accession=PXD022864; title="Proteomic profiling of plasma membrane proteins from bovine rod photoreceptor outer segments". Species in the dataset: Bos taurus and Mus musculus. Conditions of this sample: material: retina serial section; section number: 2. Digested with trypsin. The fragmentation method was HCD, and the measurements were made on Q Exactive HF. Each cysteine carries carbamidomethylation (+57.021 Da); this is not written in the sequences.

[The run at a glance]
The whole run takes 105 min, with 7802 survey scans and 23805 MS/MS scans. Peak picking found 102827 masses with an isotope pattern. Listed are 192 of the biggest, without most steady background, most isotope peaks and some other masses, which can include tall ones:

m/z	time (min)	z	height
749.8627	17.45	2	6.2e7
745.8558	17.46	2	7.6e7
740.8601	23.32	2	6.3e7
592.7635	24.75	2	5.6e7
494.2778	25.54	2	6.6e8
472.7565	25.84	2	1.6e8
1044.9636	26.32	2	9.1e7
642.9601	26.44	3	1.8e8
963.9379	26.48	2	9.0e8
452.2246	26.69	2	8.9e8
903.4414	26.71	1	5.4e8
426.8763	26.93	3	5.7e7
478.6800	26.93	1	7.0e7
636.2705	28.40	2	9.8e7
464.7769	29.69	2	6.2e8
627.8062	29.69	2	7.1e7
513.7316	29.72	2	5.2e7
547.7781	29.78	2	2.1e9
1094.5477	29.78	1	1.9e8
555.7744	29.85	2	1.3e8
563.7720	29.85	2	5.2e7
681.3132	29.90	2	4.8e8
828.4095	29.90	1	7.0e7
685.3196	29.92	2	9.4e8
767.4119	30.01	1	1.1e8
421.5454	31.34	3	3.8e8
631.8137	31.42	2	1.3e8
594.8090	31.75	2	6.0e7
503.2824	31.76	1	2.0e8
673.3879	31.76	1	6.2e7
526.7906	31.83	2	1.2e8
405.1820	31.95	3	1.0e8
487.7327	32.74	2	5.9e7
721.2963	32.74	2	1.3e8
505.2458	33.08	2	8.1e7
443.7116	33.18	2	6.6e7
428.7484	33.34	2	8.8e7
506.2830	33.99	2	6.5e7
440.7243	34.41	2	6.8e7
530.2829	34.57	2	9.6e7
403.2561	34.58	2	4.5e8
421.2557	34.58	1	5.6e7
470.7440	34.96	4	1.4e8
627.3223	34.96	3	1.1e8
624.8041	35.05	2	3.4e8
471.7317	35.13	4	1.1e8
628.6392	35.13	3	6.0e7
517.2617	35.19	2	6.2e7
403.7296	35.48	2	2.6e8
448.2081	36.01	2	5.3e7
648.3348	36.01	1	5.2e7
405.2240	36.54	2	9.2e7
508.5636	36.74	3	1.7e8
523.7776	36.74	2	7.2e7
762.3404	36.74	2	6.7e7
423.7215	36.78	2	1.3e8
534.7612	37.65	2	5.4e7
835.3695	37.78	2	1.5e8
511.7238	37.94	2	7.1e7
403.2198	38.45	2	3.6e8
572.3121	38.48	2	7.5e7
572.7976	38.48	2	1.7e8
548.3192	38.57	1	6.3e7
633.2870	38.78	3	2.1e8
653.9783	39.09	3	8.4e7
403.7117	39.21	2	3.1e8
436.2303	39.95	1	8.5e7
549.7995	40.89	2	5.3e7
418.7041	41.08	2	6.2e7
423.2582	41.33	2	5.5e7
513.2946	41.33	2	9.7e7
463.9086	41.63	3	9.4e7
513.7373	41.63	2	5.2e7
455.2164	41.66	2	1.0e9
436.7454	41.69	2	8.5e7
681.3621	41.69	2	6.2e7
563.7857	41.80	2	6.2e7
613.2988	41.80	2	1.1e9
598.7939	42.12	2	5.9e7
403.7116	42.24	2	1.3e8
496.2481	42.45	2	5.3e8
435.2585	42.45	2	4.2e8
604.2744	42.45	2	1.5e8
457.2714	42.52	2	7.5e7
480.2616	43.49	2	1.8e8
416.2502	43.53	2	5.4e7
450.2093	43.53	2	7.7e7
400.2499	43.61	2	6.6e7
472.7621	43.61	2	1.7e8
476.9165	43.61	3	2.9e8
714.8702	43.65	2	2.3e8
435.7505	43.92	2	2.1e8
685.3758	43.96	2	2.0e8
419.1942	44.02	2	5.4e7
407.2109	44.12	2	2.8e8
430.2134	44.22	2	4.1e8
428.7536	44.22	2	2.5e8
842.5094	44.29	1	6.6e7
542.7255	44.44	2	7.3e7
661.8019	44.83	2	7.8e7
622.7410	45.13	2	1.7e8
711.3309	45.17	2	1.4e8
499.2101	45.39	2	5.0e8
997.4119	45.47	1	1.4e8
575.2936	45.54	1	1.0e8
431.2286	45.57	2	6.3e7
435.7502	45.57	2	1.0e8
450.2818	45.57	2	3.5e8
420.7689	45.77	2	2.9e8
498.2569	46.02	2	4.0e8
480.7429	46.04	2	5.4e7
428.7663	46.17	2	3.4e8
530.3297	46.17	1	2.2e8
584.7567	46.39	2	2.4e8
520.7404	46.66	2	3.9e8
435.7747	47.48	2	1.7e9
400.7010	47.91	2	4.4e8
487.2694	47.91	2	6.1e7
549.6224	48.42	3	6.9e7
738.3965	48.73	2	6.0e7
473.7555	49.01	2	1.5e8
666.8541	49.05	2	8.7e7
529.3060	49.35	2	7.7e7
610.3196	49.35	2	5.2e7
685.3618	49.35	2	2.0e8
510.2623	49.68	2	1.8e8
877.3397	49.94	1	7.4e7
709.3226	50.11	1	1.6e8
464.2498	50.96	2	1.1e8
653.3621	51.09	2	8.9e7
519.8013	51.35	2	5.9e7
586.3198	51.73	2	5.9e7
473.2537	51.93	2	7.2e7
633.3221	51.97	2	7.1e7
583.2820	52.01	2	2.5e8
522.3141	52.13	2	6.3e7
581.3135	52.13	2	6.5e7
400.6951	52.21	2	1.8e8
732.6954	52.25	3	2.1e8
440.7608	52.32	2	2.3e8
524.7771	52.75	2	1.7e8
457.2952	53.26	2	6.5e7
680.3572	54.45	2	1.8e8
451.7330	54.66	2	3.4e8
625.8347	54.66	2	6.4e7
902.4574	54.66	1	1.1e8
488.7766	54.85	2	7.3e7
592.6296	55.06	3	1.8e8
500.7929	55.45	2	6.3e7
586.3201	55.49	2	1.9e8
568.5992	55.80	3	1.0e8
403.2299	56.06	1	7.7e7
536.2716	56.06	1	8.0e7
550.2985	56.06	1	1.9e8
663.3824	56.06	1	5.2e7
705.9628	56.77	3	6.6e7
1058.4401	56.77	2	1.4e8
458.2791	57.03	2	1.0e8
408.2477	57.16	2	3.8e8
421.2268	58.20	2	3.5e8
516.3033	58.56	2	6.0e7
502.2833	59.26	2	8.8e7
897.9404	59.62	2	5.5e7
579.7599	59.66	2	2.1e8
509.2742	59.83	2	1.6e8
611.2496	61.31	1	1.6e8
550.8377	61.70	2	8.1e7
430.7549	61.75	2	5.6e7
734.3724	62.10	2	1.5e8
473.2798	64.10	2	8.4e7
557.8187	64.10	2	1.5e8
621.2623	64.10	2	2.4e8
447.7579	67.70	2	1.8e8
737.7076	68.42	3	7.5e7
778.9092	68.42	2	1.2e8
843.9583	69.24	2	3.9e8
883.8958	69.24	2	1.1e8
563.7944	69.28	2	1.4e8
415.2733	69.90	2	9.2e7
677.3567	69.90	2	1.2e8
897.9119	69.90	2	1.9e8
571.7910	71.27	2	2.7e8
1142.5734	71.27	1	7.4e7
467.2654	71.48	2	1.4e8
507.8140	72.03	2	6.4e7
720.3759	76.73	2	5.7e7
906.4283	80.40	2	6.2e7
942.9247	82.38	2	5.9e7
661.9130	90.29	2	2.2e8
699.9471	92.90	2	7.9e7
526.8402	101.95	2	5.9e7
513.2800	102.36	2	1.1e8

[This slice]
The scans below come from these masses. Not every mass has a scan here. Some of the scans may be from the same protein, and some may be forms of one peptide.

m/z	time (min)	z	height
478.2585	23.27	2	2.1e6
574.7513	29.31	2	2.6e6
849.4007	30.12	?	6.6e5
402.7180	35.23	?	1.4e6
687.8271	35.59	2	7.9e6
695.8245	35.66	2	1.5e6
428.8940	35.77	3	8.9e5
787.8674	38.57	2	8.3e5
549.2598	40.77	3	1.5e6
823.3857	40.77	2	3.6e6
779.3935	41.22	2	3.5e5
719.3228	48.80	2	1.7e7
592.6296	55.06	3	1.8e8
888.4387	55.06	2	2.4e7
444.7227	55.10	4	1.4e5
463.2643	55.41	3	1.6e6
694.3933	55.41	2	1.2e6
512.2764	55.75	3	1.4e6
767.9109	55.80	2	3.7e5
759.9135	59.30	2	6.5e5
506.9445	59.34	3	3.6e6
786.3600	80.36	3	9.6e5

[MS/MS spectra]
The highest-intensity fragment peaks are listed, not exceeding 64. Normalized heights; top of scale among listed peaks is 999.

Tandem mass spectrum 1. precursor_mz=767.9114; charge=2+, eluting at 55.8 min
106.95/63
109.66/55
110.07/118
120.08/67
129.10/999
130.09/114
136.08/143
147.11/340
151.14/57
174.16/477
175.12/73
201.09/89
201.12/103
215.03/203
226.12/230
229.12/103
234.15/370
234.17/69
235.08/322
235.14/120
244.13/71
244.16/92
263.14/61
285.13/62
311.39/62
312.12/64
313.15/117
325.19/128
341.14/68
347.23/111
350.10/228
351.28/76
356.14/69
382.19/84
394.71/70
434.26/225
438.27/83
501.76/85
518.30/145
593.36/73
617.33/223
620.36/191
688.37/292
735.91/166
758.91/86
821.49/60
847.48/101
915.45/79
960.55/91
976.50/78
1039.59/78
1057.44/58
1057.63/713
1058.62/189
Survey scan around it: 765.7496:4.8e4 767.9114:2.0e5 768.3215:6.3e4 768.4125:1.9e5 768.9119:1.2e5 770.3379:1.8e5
Explained peaks: 129.10 (y1-18), 130.09 (y1-17), 147.11 (y1), 234.15 (y2), 235.08 (b2), 325.19 (internal-PLN), 347.23 (y3), 350.10 (b3), 434.26 (y4), 438.27 (internal-PLNL), 501.76 (b9(2+)), 593.36 (y11(2+)), 620.36 (y6), 735.91 (p-64(2+)), 758.91 (p-18(2+)), 847.48 (y8), 915.45 (b8), 1057.63 (y10)
Match: M[Oxidation]SDKPLNLSVSLSK 99%
From: S-arrestin (Sag, P20443)

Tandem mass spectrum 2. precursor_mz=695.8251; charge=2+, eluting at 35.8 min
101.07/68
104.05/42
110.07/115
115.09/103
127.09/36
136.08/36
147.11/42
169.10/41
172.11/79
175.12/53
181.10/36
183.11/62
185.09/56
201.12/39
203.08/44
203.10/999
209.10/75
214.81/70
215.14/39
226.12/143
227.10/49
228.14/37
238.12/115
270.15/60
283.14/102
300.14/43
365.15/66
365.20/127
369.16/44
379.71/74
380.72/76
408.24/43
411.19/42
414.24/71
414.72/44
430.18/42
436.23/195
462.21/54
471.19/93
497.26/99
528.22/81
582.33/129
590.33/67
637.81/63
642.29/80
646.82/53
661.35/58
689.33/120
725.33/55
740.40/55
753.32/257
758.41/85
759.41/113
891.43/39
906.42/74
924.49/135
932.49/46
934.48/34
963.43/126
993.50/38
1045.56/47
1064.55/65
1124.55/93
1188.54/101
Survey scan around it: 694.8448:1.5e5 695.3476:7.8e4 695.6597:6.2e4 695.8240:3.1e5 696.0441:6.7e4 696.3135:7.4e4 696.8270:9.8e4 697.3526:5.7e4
Explained peaks: 101.07 (imm(Q)), 104.05 (imm(M)), 110.07 (imm(H)), 185.09 (y2-18), 203.10 (y2), 228.14 (b2), 283.14 (internal-GPQ), 365.20 (b3), 408.24 (a4), 411.19 (y4-17), 430.18 (internal-M[Oxidation]GPQ), 436.23 (b4), 471.19 (internal-PPEM[Oxidation]), 528.22 (internal-PPEM[Oxidation]G), 891.43 (y9-64), 906.42 (b8), 963.43 (b9), 1124.55 (b11-64), 1188.54 (b11)
Match: VQHAPPEM[Oxidation]GPQPS 90%
From: S-arrestin (Sag, P20443)

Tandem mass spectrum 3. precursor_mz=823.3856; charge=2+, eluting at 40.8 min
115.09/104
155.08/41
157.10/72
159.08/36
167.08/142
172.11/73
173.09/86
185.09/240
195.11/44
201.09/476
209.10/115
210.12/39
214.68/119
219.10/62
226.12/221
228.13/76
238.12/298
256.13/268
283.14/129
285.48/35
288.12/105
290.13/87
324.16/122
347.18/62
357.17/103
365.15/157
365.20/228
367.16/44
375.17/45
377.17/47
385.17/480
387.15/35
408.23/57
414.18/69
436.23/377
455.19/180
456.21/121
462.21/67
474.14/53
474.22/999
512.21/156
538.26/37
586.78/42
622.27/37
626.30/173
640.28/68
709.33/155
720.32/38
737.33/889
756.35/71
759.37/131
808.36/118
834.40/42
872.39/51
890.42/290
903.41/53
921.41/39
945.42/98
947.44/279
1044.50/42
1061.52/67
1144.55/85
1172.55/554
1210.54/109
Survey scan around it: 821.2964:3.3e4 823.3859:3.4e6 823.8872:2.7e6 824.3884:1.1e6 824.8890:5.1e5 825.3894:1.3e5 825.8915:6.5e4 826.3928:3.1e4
Explained peaks: 155.08 (internal-GP), 157.10 (internal-PS-28), 159.08 (internal-SA), 167.08 (internal-PS-18), 185.09 (internal-PS), 195.11 (internal-PP), 201.09 (y2-18), 209.10 (internal-HA), 210.12 (b2-18), 219.10 (y2), 226.12 (internal-PQ), 228.13 (b2), 238.12 (internal-PSA-18), 256.13 (internal-PSA), 283.14 (internal-GPQ), 288.12 (internal-SAE), 290.13 (y3), 324.16 (internal-PPE), 347.18 (b3-18), 377.17 (y4), 385.17 (internal-PSAE), 408.23 (a4), 414.18 (internal-MGPQ), 436.23 (b4), 455.19 (internal-PPEM), 456.21 (y5-18), 474.22 (y5), 586.78 (b11(2+)), 626.30 (b12-18(2+)), 640.28 (internal-PEMGPQ), 756.35 (y8), 759.37 (b7), 890.42 (b8), 947.44 (b9), 1044.50 (b10), 1172.55 (b11), 1210.54 (y12)
Match: VQHAPPEMGPQPSAEA 99%
From: S-arrestin (Sag, P20443)

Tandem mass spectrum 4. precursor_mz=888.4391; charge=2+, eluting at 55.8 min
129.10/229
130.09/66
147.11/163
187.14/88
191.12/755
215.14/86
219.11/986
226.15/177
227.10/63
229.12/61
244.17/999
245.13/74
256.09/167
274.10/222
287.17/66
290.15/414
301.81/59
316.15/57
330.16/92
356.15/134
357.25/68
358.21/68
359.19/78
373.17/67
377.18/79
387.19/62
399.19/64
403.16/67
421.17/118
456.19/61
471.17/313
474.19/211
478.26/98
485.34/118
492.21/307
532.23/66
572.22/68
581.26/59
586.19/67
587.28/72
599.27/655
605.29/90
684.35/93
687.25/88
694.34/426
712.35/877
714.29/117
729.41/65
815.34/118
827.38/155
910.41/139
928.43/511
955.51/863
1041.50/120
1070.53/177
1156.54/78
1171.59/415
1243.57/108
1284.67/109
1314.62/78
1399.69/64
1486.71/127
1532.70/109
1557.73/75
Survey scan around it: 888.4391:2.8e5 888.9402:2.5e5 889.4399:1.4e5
Explained peaks: 129.10 (y1-18), 130.09 (y1-17), 147.11 (y1), 187.14 (internal-IT-28), 191.12 (a2), 215.14 (internal-IT), 219.11 (b2), 226.15 (y2-18), 227.10 (internal-PE), 229.12 (internal-DI), 244.17 (y2), 256.09 (internal-ASD-18), 274.10 (internal-ASD), 290.15 (b3), 316.15 (internal-SDI), 330.16 (internal-DIT), 356.15 (internal-PEE), 357.25 (y3), 373.17 (internal-EDK), 377.18 (b4), 387.19 (internal-ASDI), 421.17 (internal-FASD), 471.17 (internal-DPEE), 474.19 (b5-18), 478.26 (y8(2+)), 485.34 (y4), 492.21 (b5), 587.28 (b6-18), 599.27 (internal-PEEDK), 605.29 (b6), 712.35 (internal-PEEDKI), 729.41 (y6), 955.51 (y8), 1070.53 (y9), 1171.59 (y10), 1284.67 (y11), 1399.69 (y12), 1486.71 (y13), 1532.70 (b14)
Match: AFASDITDPEEDKIPK 99%
From: S-arrestin (Sag, P20443)

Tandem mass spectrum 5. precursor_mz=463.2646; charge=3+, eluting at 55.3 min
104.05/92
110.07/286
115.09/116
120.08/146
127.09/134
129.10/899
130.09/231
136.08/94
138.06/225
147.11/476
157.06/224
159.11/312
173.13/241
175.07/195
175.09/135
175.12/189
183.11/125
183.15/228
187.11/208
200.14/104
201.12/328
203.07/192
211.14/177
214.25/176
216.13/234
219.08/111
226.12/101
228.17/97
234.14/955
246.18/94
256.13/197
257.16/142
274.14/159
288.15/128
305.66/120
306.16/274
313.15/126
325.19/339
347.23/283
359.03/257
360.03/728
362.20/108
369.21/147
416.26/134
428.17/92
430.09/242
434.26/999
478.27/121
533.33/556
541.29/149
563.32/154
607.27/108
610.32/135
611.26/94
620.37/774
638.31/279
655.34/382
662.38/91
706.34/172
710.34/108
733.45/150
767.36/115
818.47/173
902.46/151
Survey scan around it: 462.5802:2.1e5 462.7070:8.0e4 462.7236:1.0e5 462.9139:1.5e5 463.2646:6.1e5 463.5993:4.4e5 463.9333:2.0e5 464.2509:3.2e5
Relative to scan 1, this peptide measures about 147.04 Da lighter. The peaks in common include that scan's y1, y2, y3, y4 and y6. Moved by the same mass: that scan's b3 to 203.07 (b2 here).
Explained peaks: 129.10 (y1-18), 130.09 (y1-17), 147.11 (y1), 175.07 (a2), 203.07 (b2), 216.13 (y2-18), 234.14 (y2), 256.13 (internal-SVS-18), 274.14 (internal-SVS), 288.15 (internal-SLS), 313.15 (b3-18), 325.19 (internal-PLN), 347.23 (y3), 416.26 (y4-18), 434.26 (y4), 533.33 (y5), 541.29 (b5), 620.37 (y6), 638.31 (b6-17), 655.34 (b6), 733.45 (y7)
Match: SDKPLNLSVSLSK 99%
From: S-arrestin (Sag, P20443)

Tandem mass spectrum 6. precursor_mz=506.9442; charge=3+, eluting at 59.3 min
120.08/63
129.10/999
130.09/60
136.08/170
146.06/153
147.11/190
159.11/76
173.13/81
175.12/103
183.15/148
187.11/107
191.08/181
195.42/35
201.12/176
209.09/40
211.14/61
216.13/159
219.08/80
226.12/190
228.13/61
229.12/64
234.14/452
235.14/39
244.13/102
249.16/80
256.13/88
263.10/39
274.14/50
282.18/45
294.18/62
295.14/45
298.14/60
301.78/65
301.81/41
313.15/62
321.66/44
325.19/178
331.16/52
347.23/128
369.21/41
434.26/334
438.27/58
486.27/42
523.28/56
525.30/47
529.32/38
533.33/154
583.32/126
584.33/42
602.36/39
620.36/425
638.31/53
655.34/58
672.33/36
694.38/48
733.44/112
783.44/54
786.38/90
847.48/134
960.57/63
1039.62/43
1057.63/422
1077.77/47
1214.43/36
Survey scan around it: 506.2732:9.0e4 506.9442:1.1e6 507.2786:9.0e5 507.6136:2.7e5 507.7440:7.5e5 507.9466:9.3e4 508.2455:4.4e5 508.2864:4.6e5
Compared with scan 1, the neutral mass is about 16.00 Da lighter. Shared peaks include scan 1's y1, y2, y3, y4, y6, y8 and y10. Moved by the same mass: that scan's b2 to 219.08.
Explained peaks: 129.10 (y1-18), 130.09 (y1-17), 147.11 (y1), 159.11 (internal-SV-28), 173.13 (internal-LS-28), 183.15 (internal-PL-28), 187.11 (internal-SV), 191.08 (a2), 201.12 (internal-LS), 211.14 (internal-PL), 216.13 (y2-18), 219.08 (b2), 228.13 (internal-LN), 234.14 (y2), 244.13 (internal-DK), 256.13 (internal-SVS-18), 274.14 (internal-SVS), 313.15 (internal-SDK-18), 325.19 (internal-PLN), 331.16 (internal-SDK), 347.23 (y3), 434.26 (y4), 438.27 (internal-PLNL), 525.30 (internal-PLNLS), 529.32 (y10(2+)), 533.33 (y5), 602.36 (y6-18), 620.36 (y6), 672.33 (b6), 694.38 (y13(2+)), 733.44 (y7), 786.38 (b7), 847.48 (y8), 960.57 (y9), 1039.62 (y10-18), 1057.63 (y10)
Match: MSDKPLNLSVSLSK 99%
From: S-arrestin (Sag, P20443)

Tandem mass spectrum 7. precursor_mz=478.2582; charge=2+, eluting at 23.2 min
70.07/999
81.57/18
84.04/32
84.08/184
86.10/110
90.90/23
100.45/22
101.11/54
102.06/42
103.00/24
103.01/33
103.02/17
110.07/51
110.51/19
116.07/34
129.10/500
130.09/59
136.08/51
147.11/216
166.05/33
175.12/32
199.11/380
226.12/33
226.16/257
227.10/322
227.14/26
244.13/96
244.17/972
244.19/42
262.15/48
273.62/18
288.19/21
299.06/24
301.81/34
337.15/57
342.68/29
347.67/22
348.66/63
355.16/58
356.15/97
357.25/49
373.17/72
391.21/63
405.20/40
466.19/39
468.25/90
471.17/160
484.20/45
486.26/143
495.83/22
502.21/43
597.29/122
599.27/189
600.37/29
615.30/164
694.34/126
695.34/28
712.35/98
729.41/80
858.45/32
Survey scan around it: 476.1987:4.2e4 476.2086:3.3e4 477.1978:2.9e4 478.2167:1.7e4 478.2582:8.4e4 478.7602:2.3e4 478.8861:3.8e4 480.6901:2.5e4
Against scan 4, the neutral mass is about 820.36 Da lighter. Shared peaks include that scan's y1, y2, y3 and y6. Moved by the same mass: that scan's b14 to 712.35 (b6 here).
Explained peaks: 70.07 (imm(P)), 84.04 (imm(E-18)), 84.08 (imm(K-17)), 86.10 (imm(L/I)), 101.11 (imm(K)), 102.06 (imm(E)), 129.10 (y1-18), 130.09 (y1-17), 147.11 (y1), 199.11 (a2), 226.16 (y2-18), 227.10 (b2), 227.14 (y2-17), 244.13 (internal-DK), 244.17 (y2), 347.67 (b6-18(2+)), 355.16 (internal-EDK-18), 356.15 (b3), 357.25 (y3), 373.17 (internal-EDK), 405.20 (b7(2+)), 471.17 (b4), 486.26 (internal-EDKI), 502.21 (internal-EEDK), 599.27 (b5), 600.37 (y5), 694.34 (b6-18), 712.35 (b6), 729.41 (y6), 858.45 (y7)
Match: PEEDKIPK 99%
From: S-arrestin (Sag, P20443)

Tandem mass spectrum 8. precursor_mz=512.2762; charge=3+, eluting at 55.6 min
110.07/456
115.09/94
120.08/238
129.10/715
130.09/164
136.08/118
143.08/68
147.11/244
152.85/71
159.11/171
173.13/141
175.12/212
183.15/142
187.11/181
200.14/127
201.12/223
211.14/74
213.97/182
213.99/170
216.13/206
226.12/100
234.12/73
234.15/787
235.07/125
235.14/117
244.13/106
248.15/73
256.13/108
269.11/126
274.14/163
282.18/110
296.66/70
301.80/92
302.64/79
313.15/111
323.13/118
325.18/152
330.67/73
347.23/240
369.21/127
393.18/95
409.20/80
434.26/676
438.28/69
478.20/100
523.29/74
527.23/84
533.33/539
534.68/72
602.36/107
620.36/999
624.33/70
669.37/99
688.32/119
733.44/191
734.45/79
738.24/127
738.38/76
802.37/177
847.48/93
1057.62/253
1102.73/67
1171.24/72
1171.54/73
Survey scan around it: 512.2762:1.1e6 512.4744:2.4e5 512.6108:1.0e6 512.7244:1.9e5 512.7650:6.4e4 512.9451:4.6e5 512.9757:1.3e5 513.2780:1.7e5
Same neutral mass as scan 1, at another charge and at about the same time. Recurring here: scan 1's b2, y1, y2, y3, y4, y6, y8 and y10.
Explained peaks: 129.10 (y1-18), 130.09 (y1-17), 147.11 (y1), 159.11 (internal-SV-28), 173.13 (internal-LS-28), 183.15 (internal-PL-28), 187.11 (internal-SV), 201.12 (internal-LS), 211.14 (internal-PL), 216.13 (y2-18), 234.15 (y2), 235.07 (b2), 244.13 (internal-DK), 256.13 (internal-SVS-18), 274.14 (internal-SVS), 325.18 (internal-PLN), 347.23 (y3), 393.18 (b7-17(2+)), 434.26 (y4), 478.20 (b4), 533.33 (y5), 602.36 (y6-18), 620.36 (y6), 624.33 (b6-64), 688.32 (b6), 733.44 (y7), 802.37 (b7), 847.48 (y8), 1057.62 (y10)
Match: M[Oxidation]SDKPLNLSVSLSK 99%
From: S-arrestin (Sag, P20443)

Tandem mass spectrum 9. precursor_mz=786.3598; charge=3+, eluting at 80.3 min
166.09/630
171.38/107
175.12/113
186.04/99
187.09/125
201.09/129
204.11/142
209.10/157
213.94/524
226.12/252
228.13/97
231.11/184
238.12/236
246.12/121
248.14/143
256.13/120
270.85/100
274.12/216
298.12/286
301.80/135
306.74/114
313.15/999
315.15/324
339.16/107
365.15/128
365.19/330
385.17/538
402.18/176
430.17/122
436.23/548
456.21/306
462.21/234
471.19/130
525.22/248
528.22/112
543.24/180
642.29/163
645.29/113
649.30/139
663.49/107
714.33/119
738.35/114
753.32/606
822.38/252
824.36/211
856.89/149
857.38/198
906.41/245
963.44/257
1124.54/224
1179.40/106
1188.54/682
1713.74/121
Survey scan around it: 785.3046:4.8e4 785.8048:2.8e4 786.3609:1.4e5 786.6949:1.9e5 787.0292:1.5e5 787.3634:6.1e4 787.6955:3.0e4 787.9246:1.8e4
Compared with scan 2, this peptide measures about 966.42 Da heavier. Recurring here: scan 2's b2, b3, b4, b8, b9 and b11.
Explained peaks: 166.09 (y1), 228.13 (b2), 313.15 (y2), 365.19 (b3), 385.17 (internal-PSAE), 402.18 (internal-SWQ), 430.17 (internal-M[Oxidation]GPQ), 436.23 (b4), 456.21 (internal-PSAEA), 462.21 (internal-WQF), 528.22 (internal-PPEM[Oxidation]G), 543.24 (internal-PSAEAS), 714.33 (y5), 822.38 (b16(2+)), 856.89 (b17-18(2+)), 857.38 (b17-17(2+)), 906.41 (b8), 963.44 (b9), 1188.54 (b11), 1713.74 (b17-17)
Match: VQHAPPEM[Oxidation]GPQPSAEASWQFF 80%
From: S-arrestin (Sag, P20443), if the peptide is right

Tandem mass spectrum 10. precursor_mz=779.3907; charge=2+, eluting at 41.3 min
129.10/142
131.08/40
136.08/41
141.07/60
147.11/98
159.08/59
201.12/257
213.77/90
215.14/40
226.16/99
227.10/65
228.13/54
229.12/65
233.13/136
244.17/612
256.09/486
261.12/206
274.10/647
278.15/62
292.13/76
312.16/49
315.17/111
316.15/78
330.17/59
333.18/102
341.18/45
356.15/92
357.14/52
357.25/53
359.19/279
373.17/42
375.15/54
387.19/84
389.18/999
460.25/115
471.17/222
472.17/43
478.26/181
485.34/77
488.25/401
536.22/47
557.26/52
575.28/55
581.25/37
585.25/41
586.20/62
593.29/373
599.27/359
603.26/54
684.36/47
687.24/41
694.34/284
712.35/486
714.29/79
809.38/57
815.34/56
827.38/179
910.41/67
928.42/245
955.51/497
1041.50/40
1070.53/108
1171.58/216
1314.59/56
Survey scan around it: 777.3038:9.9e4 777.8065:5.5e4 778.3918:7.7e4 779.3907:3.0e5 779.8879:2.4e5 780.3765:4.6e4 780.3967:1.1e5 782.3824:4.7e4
Relative to scan 4, the neutral mass is about 218.10 Da lighter. Shared peaks include that scan's y1, y2, y3, y4, y8, y8(2+), y9 and y10. Moved by the same mass: scan 4's b5 to 274.10 (b3 here), b6 to 387.19 (b4 here), b14 to 1314.59 (b12 here).
Explained peaks: 129.10 (y1-18), 131.08 (a2), 141.07 (b2-18), 147.11 (y1), 159.08 (b2), 226.16 (y2-18), 244.17 (y2), 256.09 (b3-18), 274.10 (b3), 312.16 (internal-DIT-18), 316.15 (internal-SDI), 330.17 (internal-DIT), 356.15 (internal-PEE), 357.25 (y3), 359.19 (a4), 373.17 (internal-EDK), 387.19 (b4), 471.17 (internal-DPEE), 478.26 (y8(2+)), 485.34 (y4), 585.25 (b6-18), 599.27 (internal-PEEDK), 603.26 (b6), 712.35 (internal-PEEDKI), 955.51 (y8), 1070.53 (y9), 1171.58 (y10), 1314.59 (b12)
Match: ASDITDPEEDKIPK 90%
From: S-arrestin (Sag, P20443)

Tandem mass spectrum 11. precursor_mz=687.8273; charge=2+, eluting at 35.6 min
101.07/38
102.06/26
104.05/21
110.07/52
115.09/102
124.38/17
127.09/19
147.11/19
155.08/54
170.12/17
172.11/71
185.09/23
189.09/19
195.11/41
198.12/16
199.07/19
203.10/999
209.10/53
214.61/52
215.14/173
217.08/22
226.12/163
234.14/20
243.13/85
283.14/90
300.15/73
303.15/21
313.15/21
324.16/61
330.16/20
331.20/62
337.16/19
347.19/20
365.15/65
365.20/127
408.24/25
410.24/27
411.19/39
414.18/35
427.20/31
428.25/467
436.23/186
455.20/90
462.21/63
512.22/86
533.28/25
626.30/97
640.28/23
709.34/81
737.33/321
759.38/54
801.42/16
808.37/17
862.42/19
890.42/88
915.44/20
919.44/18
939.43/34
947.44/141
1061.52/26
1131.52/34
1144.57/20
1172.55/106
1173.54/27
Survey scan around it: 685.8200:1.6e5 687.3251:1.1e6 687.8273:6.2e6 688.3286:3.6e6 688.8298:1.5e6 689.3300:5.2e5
Relative to scan 2, this peptide measures about 16.00 Da lighter. The peaks in common include scan 2's b3, b4 and y2. Moved by the same mass: that scan's b8 to 890.42, b9 to 947.44, b11 to 1172.55.
Explained peaks: 101.07 (imm(Q)), 102.06 (imm(E)), 104.05 (imm(M)), 110.07 (imm(H)), 127.09 (internal-GP-28), 155.08 (internal-GP), 185.09 (y2-18), 195.11 (internal-PP), 198.12 (internal-PQ-28), 203.10 (y2), 209.10 (internal-HA), 226.12 (internal-PQ), 283.14 (internal-GPQ), 313.15 (y3-18), 324.16 (internal-PPE), 337.16 (internal-QHA), 347.19 (b3-18), 365.20 (b3), 408.24 (a4), 411.19 (y4-17), 414.18 (internal-MGPQ), 436.23 (b4), 455.20 (internal-PPEM), 512.22 (internal-PPEMG), 533.28 (b5), 626.30 (b12-18(2+)), 759.38 (b7), 890.42 (b8), 919.44 (a9), 939.43 (y9), 947.44 (b9), 1144.57 (a11), 1172.55 (b11)
Match: VQHAPPEMGPQPS 99%
From: S-arrestin (Sag, P20443)

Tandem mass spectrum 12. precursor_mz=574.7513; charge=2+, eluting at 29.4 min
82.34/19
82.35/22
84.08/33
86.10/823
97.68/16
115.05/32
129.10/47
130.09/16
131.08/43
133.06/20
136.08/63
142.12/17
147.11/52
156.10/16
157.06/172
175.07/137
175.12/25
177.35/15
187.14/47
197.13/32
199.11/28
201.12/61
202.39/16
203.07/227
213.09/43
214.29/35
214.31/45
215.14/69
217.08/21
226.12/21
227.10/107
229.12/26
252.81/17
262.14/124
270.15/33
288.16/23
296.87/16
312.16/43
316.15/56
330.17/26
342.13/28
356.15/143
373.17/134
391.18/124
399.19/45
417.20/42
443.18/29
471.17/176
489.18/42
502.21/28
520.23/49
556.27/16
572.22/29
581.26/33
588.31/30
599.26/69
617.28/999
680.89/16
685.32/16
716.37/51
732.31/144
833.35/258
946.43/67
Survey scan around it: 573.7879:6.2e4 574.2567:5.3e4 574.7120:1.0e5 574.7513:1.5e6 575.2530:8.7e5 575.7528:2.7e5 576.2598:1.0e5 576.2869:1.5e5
Explained peaks: 84.08 (imm(K-17)), 86.10 (imm(L/I)), 129.10 (y1-18), 130.09 (y1-17), 147.11 (y1), 175.07 (a2), 187.14 (internal-IT-28), 197.13 (internal-IT-18), 199.11 (internal-PE-28), 201.12 (internal-DI-28), 203.07 (b2), 213.09 (internal-DP), 215.14 (internal-IT), 217.08 (internal-TD), 227.10 (internal-PE), 229.12 (internal-DI), 262.14 (y2), 288.16 (a3), 312.16 (internal-DIT-18), 316.15 (b3), 330.17 (internal-DIT), 342.13 (internal-DPE), 356.15 (internal-PEE), 373.17 (y3-18), 391.18 (y3), 399.19 (b4-18), 417.20 (b4), 443.18 (internal-TDPE), 471.17 (internal-DPEE), 502.21 (y4-18), 520.23 (y4), 599.26 (y5-18), 617.28 (y5), 732.31 (y6), 833.35 (y7), 946.43 (y8)
Match: SDITDPEEDK 99%
From: S-arrestin (Sag, P20443)

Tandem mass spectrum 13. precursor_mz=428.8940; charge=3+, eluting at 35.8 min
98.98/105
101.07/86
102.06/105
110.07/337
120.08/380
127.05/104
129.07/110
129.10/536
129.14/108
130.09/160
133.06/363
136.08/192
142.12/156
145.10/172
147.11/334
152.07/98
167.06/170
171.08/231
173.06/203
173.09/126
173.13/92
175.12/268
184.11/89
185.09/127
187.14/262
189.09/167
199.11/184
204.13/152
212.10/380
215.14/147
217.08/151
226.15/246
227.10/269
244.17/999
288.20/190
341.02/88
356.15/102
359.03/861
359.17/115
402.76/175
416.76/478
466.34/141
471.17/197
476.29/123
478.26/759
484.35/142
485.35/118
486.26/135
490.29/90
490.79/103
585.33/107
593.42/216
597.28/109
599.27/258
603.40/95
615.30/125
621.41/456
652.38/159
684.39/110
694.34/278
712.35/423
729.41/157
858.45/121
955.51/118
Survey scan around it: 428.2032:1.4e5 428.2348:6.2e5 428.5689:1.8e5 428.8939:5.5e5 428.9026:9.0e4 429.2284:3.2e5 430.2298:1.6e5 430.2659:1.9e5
Relative to scan 10, this peptide measures about 273.11 Da lighter. Recurring here: that scan's y1, y2, y4, y8 and y8(2+).
Explained peaks: 102.06 (imm(E)), 129.10 (y1-18), 130.09 (y1-17), 147.11 (y1), 187.14 (a2), 215.14 (b2), 226.15 (y2-18), 244.17 (y2), 356.15 (internal-PEE), 471.17 (internal-DPEE), 478.26 (y8(2+)), 485.35 (y4), 486.26 (internal-EDKI), 599.27 (internal-PEEDK), 712.35 (internal-PEEDKI), 729.41 (y6), 858.45 (y7), 955.51 (y8)
Match: ITDPEEDKIPK 99%
From: S-arrestin (Sag, P20443)

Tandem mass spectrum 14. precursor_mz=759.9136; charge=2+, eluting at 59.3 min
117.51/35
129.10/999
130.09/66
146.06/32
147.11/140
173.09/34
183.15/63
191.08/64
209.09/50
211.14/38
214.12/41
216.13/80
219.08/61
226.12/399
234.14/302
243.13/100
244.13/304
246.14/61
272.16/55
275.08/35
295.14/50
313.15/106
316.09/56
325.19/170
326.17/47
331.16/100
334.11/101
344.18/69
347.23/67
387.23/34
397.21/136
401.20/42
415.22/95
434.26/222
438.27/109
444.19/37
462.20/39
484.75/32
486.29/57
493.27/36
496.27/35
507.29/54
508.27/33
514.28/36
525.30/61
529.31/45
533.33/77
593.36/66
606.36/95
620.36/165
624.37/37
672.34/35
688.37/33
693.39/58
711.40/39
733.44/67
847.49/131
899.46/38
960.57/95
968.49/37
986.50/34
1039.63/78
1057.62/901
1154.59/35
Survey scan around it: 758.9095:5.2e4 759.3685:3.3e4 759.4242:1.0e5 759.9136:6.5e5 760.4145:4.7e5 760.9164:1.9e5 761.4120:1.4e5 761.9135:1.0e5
Same neutral mass as scan 6, in a different charge state and at about the same time. Recurring here: scan 6's y4, y5, y6, y7, y8, y9, y10 and y10(2+).
Explained peaks: 129.10 (y1-18), 130.09 (y1-17), 147.11 (y1), 183.15 (internal-PL-28), 191.08 (a2), 211.14 (internal-PL), 216.13 (y2-18), 219.08 (b2), 234.14 (y2), 244.13 (internal-DK), 313.15 (internal-SDK-18), 316.09 (b3-18), 325.19 (internal-PLN), 331.16 (internal-SDK), 334.11 (b3), 347.23 (y3), 387.23 (internal-LSVS), 434.26 (y4), 438.27 (internal-PLNL), 444.19 (b4-18), 462.20 (b4), 484.75 (b9-18(2+)), 525.30 (internal-PLNLS), 529.31 (y10(2+)), 533.33 (y5), 593.36 (y11(2+)), 620.36 (y6), 624.37 (internal-PLNLSV), 672.34 (b6), 733.44 (y7), 847.49 (y8), 899.46 (b8), 960.57 (y9), 968.49 (b9-18), 986.50 (b9), 1057.62 (y10), 1154.59 (b11-18)
Match: MSDKPLNLSVSLSK 99%
From: S-arrestin (Sag, P20443)

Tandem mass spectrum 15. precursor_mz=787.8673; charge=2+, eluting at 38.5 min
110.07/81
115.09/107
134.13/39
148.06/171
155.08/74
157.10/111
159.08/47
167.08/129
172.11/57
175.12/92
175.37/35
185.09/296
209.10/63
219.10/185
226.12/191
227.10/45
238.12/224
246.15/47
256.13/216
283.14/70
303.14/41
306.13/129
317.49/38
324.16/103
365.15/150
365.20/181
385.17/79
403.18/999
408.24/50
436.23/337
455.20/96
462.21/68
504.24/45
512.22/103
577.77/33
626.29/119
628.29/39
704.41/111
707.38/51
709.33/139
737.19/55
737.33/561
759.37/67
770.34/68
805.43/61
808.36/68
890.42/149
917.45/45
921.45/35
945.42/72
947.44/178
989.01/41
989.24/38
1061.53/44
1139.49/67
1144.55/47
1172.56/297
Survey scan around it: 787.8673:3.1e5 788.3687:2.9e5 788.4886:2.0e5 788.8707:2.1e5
Against scan 3, this peptide measures about 71.04 Da lighter. Shared peaks include scan 3's b4, b7, b8, b9 and b11. Moved by the same mass: that scan's y2 to 148.06 (y1 here), y3 to 219.10 (y2 here), y4 to 306.13 (y3 here), y5 to 403.18 (y4 here), y12 to 1139.49 (y11 here).
Explained peaks: 110.07 (imm(H)), 148.06 (y1), 155.08 (internal-GP), 157.10 (internal-PS-28), 159.08 (internal-SA), 167.08 (internal-PS-18), 185.09 (internal-PS), 209.10 (internal-HA), 219.10 (y2), 226.12 (internal-PQ), 227.10 (internal-PE), 238.12 (internal-PSA-18), 256.13 (internal-PSA), 283.14 (internal-GPQ), 306.13 (y3), 324.16 (internal-PPE), 385.17 (y4-18), 403.18 (y4), 408.24 (a4), 436.23 (b4), 455.20 (internal-PPEM), 512.22 (internal-PPEMG), 577.77 (b11-18(2+)), 626.29 (b12-18(2+)), 628.29 (y6), 759.37 (b7), 890.42 (b8), 947.44 (b9), 1139.49 (y11), 1144.55 (a11), 1172.56 (b11)
Match: VQHAPPEMGPQPSAE 99%
From: S-arrestin (Sag, P20443)

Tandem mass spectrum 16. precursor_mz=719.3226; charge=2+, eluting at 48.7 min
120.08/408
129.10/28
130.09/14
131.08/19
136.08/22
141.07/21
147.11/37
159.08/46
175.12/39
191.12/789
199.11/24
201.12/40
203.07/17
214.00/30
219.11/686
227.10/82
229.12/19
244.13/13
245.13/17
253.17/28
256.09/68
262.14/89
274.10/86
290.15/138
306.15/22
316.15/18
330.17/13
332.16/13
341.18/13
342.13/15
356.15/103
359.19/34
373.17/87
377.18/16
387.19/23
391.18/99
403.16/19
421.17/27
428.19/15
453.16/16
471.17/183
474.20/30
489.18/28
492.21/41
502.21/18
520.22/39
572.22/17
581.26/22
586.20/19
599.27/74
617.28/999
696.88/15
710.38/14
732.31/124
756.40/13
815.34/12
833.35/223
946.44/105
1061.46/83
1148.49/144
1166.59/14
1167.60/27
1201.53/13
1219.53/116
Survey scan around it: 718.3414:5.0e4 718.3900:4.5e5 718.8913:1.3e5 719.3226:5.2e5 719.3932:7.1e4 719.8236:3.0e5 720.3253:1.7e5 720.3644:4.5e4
Compared with scan 12, the neutral mass is about 289.14 Da heavier. Recurring here: scan 12's y1, y2, y3, y4, y5, y6, y7 and y8. Shifted by that mass: that scan's b2 to 492.21 (b5 here).
Explained peaks: 120.08 (imm(F)), 129.10 (y1-18), 130.09 (y1-17), 131.08 (internal-AS-28), 141.07 (internal-AS-18), 147.11 (y1), 159.08 (internal-AS), 191.12 (a2), 199.11 (internal-PE-28), 201.12 (internal-DI-28), 203.07 (internal-SD), 219.11 (b2), 227.10 (internal-PE), 229.12 (internal-DI), 244.13 (y2-18), 256.09 (internal-ASD-18), 262.14 (y2), 274.10 (internal-ASD), 290.15 (b3), 306.15 (internal-FAS), 316.15 (internal-SDI), 330.17 (internal-DIT), 342.13 (internal-DPE), 356.15 (internal-PEE), 373.17 (y3-18), 377.18 (b4), 387.19 (internal-ASDI), 391.18 (y3), 421.17 (internal-FASD), 471.17 (internal-DPEE), 474.20 (b5-18), 492.21 (b5), 502.21 (y4-18), 520.22 (y4), 599.27 (y5-18), 617.28 (y5), 732.31 (y6), 815.34 (y7-18), 833.35 (y7), 946.44 (y8), 1061.46 (y9), 1148.49 (y10), 1201.53 (y11-18), 1219.53 (y11)
Match: AFASDITDPEEDK 99%
From: S-arrestin (Sag, P20443)

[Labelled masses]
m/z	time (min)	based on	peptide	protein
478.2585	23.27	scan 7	PEEDKIPK	Sag
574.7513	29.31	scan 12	SDITDPEEDK	Sag
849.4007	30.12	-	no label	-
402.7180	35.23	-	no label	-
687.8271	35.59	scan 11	VQHAPPEMGPQPS	Sag
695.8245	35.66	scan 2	VQHAPPEM[Oxidation]GPQPS	Sag
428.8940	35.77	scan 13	ITDPEEDKIPK	Sag
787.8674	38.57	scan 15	VQHAPPEMGPQPSAE	Sag
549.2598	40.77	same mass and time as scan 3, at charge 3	VQHAPPEMGPQPSAEA	Sag
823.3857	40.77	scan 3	VQHAPPEMGPQPSAEA	Sag
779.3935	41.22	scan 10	ASDITDPEEDKIPK	Sag
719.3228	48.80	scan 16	AFASDITDPEEDK	Sag
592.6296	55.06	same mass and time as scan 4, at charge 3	AFASDITDPEEDKIPK	Sag
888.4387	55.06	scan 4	AFASDITDPEEDKIPK	Sag
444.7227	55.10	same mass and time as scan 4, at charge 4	AFASDITDPEEDKIPK	Sag
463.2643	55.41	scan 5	SDKPLNLSVSLSK	Sag
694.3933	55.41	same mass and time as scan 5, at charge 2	SDKPLNLSVSLSK	Sag
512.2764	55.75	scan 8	M[Oxidation]SDKPLNLSVSLSK	Sag
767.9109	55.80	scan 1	M[Oxidation]SDKPLNLSVSLSK	Sag
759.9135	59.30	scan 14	MSDKPLNLSVSLSK	Sag
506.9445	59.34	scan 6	MSDKPLNLSVSLSK	Sag
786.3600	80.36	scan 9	VQHAPPEM[Oxidation]GPQPSAEASWQFF (uncertain)	Sag, if the peptide is right

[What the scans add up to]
- Scans 1, 2, 3, 4, 5, 6, 7, 8, 10, 11, 12, 13, 14, 15 and 16: 11 peptides of S-arrestin (Sag, P20443). These scans cover residues 152-167, 178-193 and 199-212 of its 403 residues. Scan 9 may belong here too.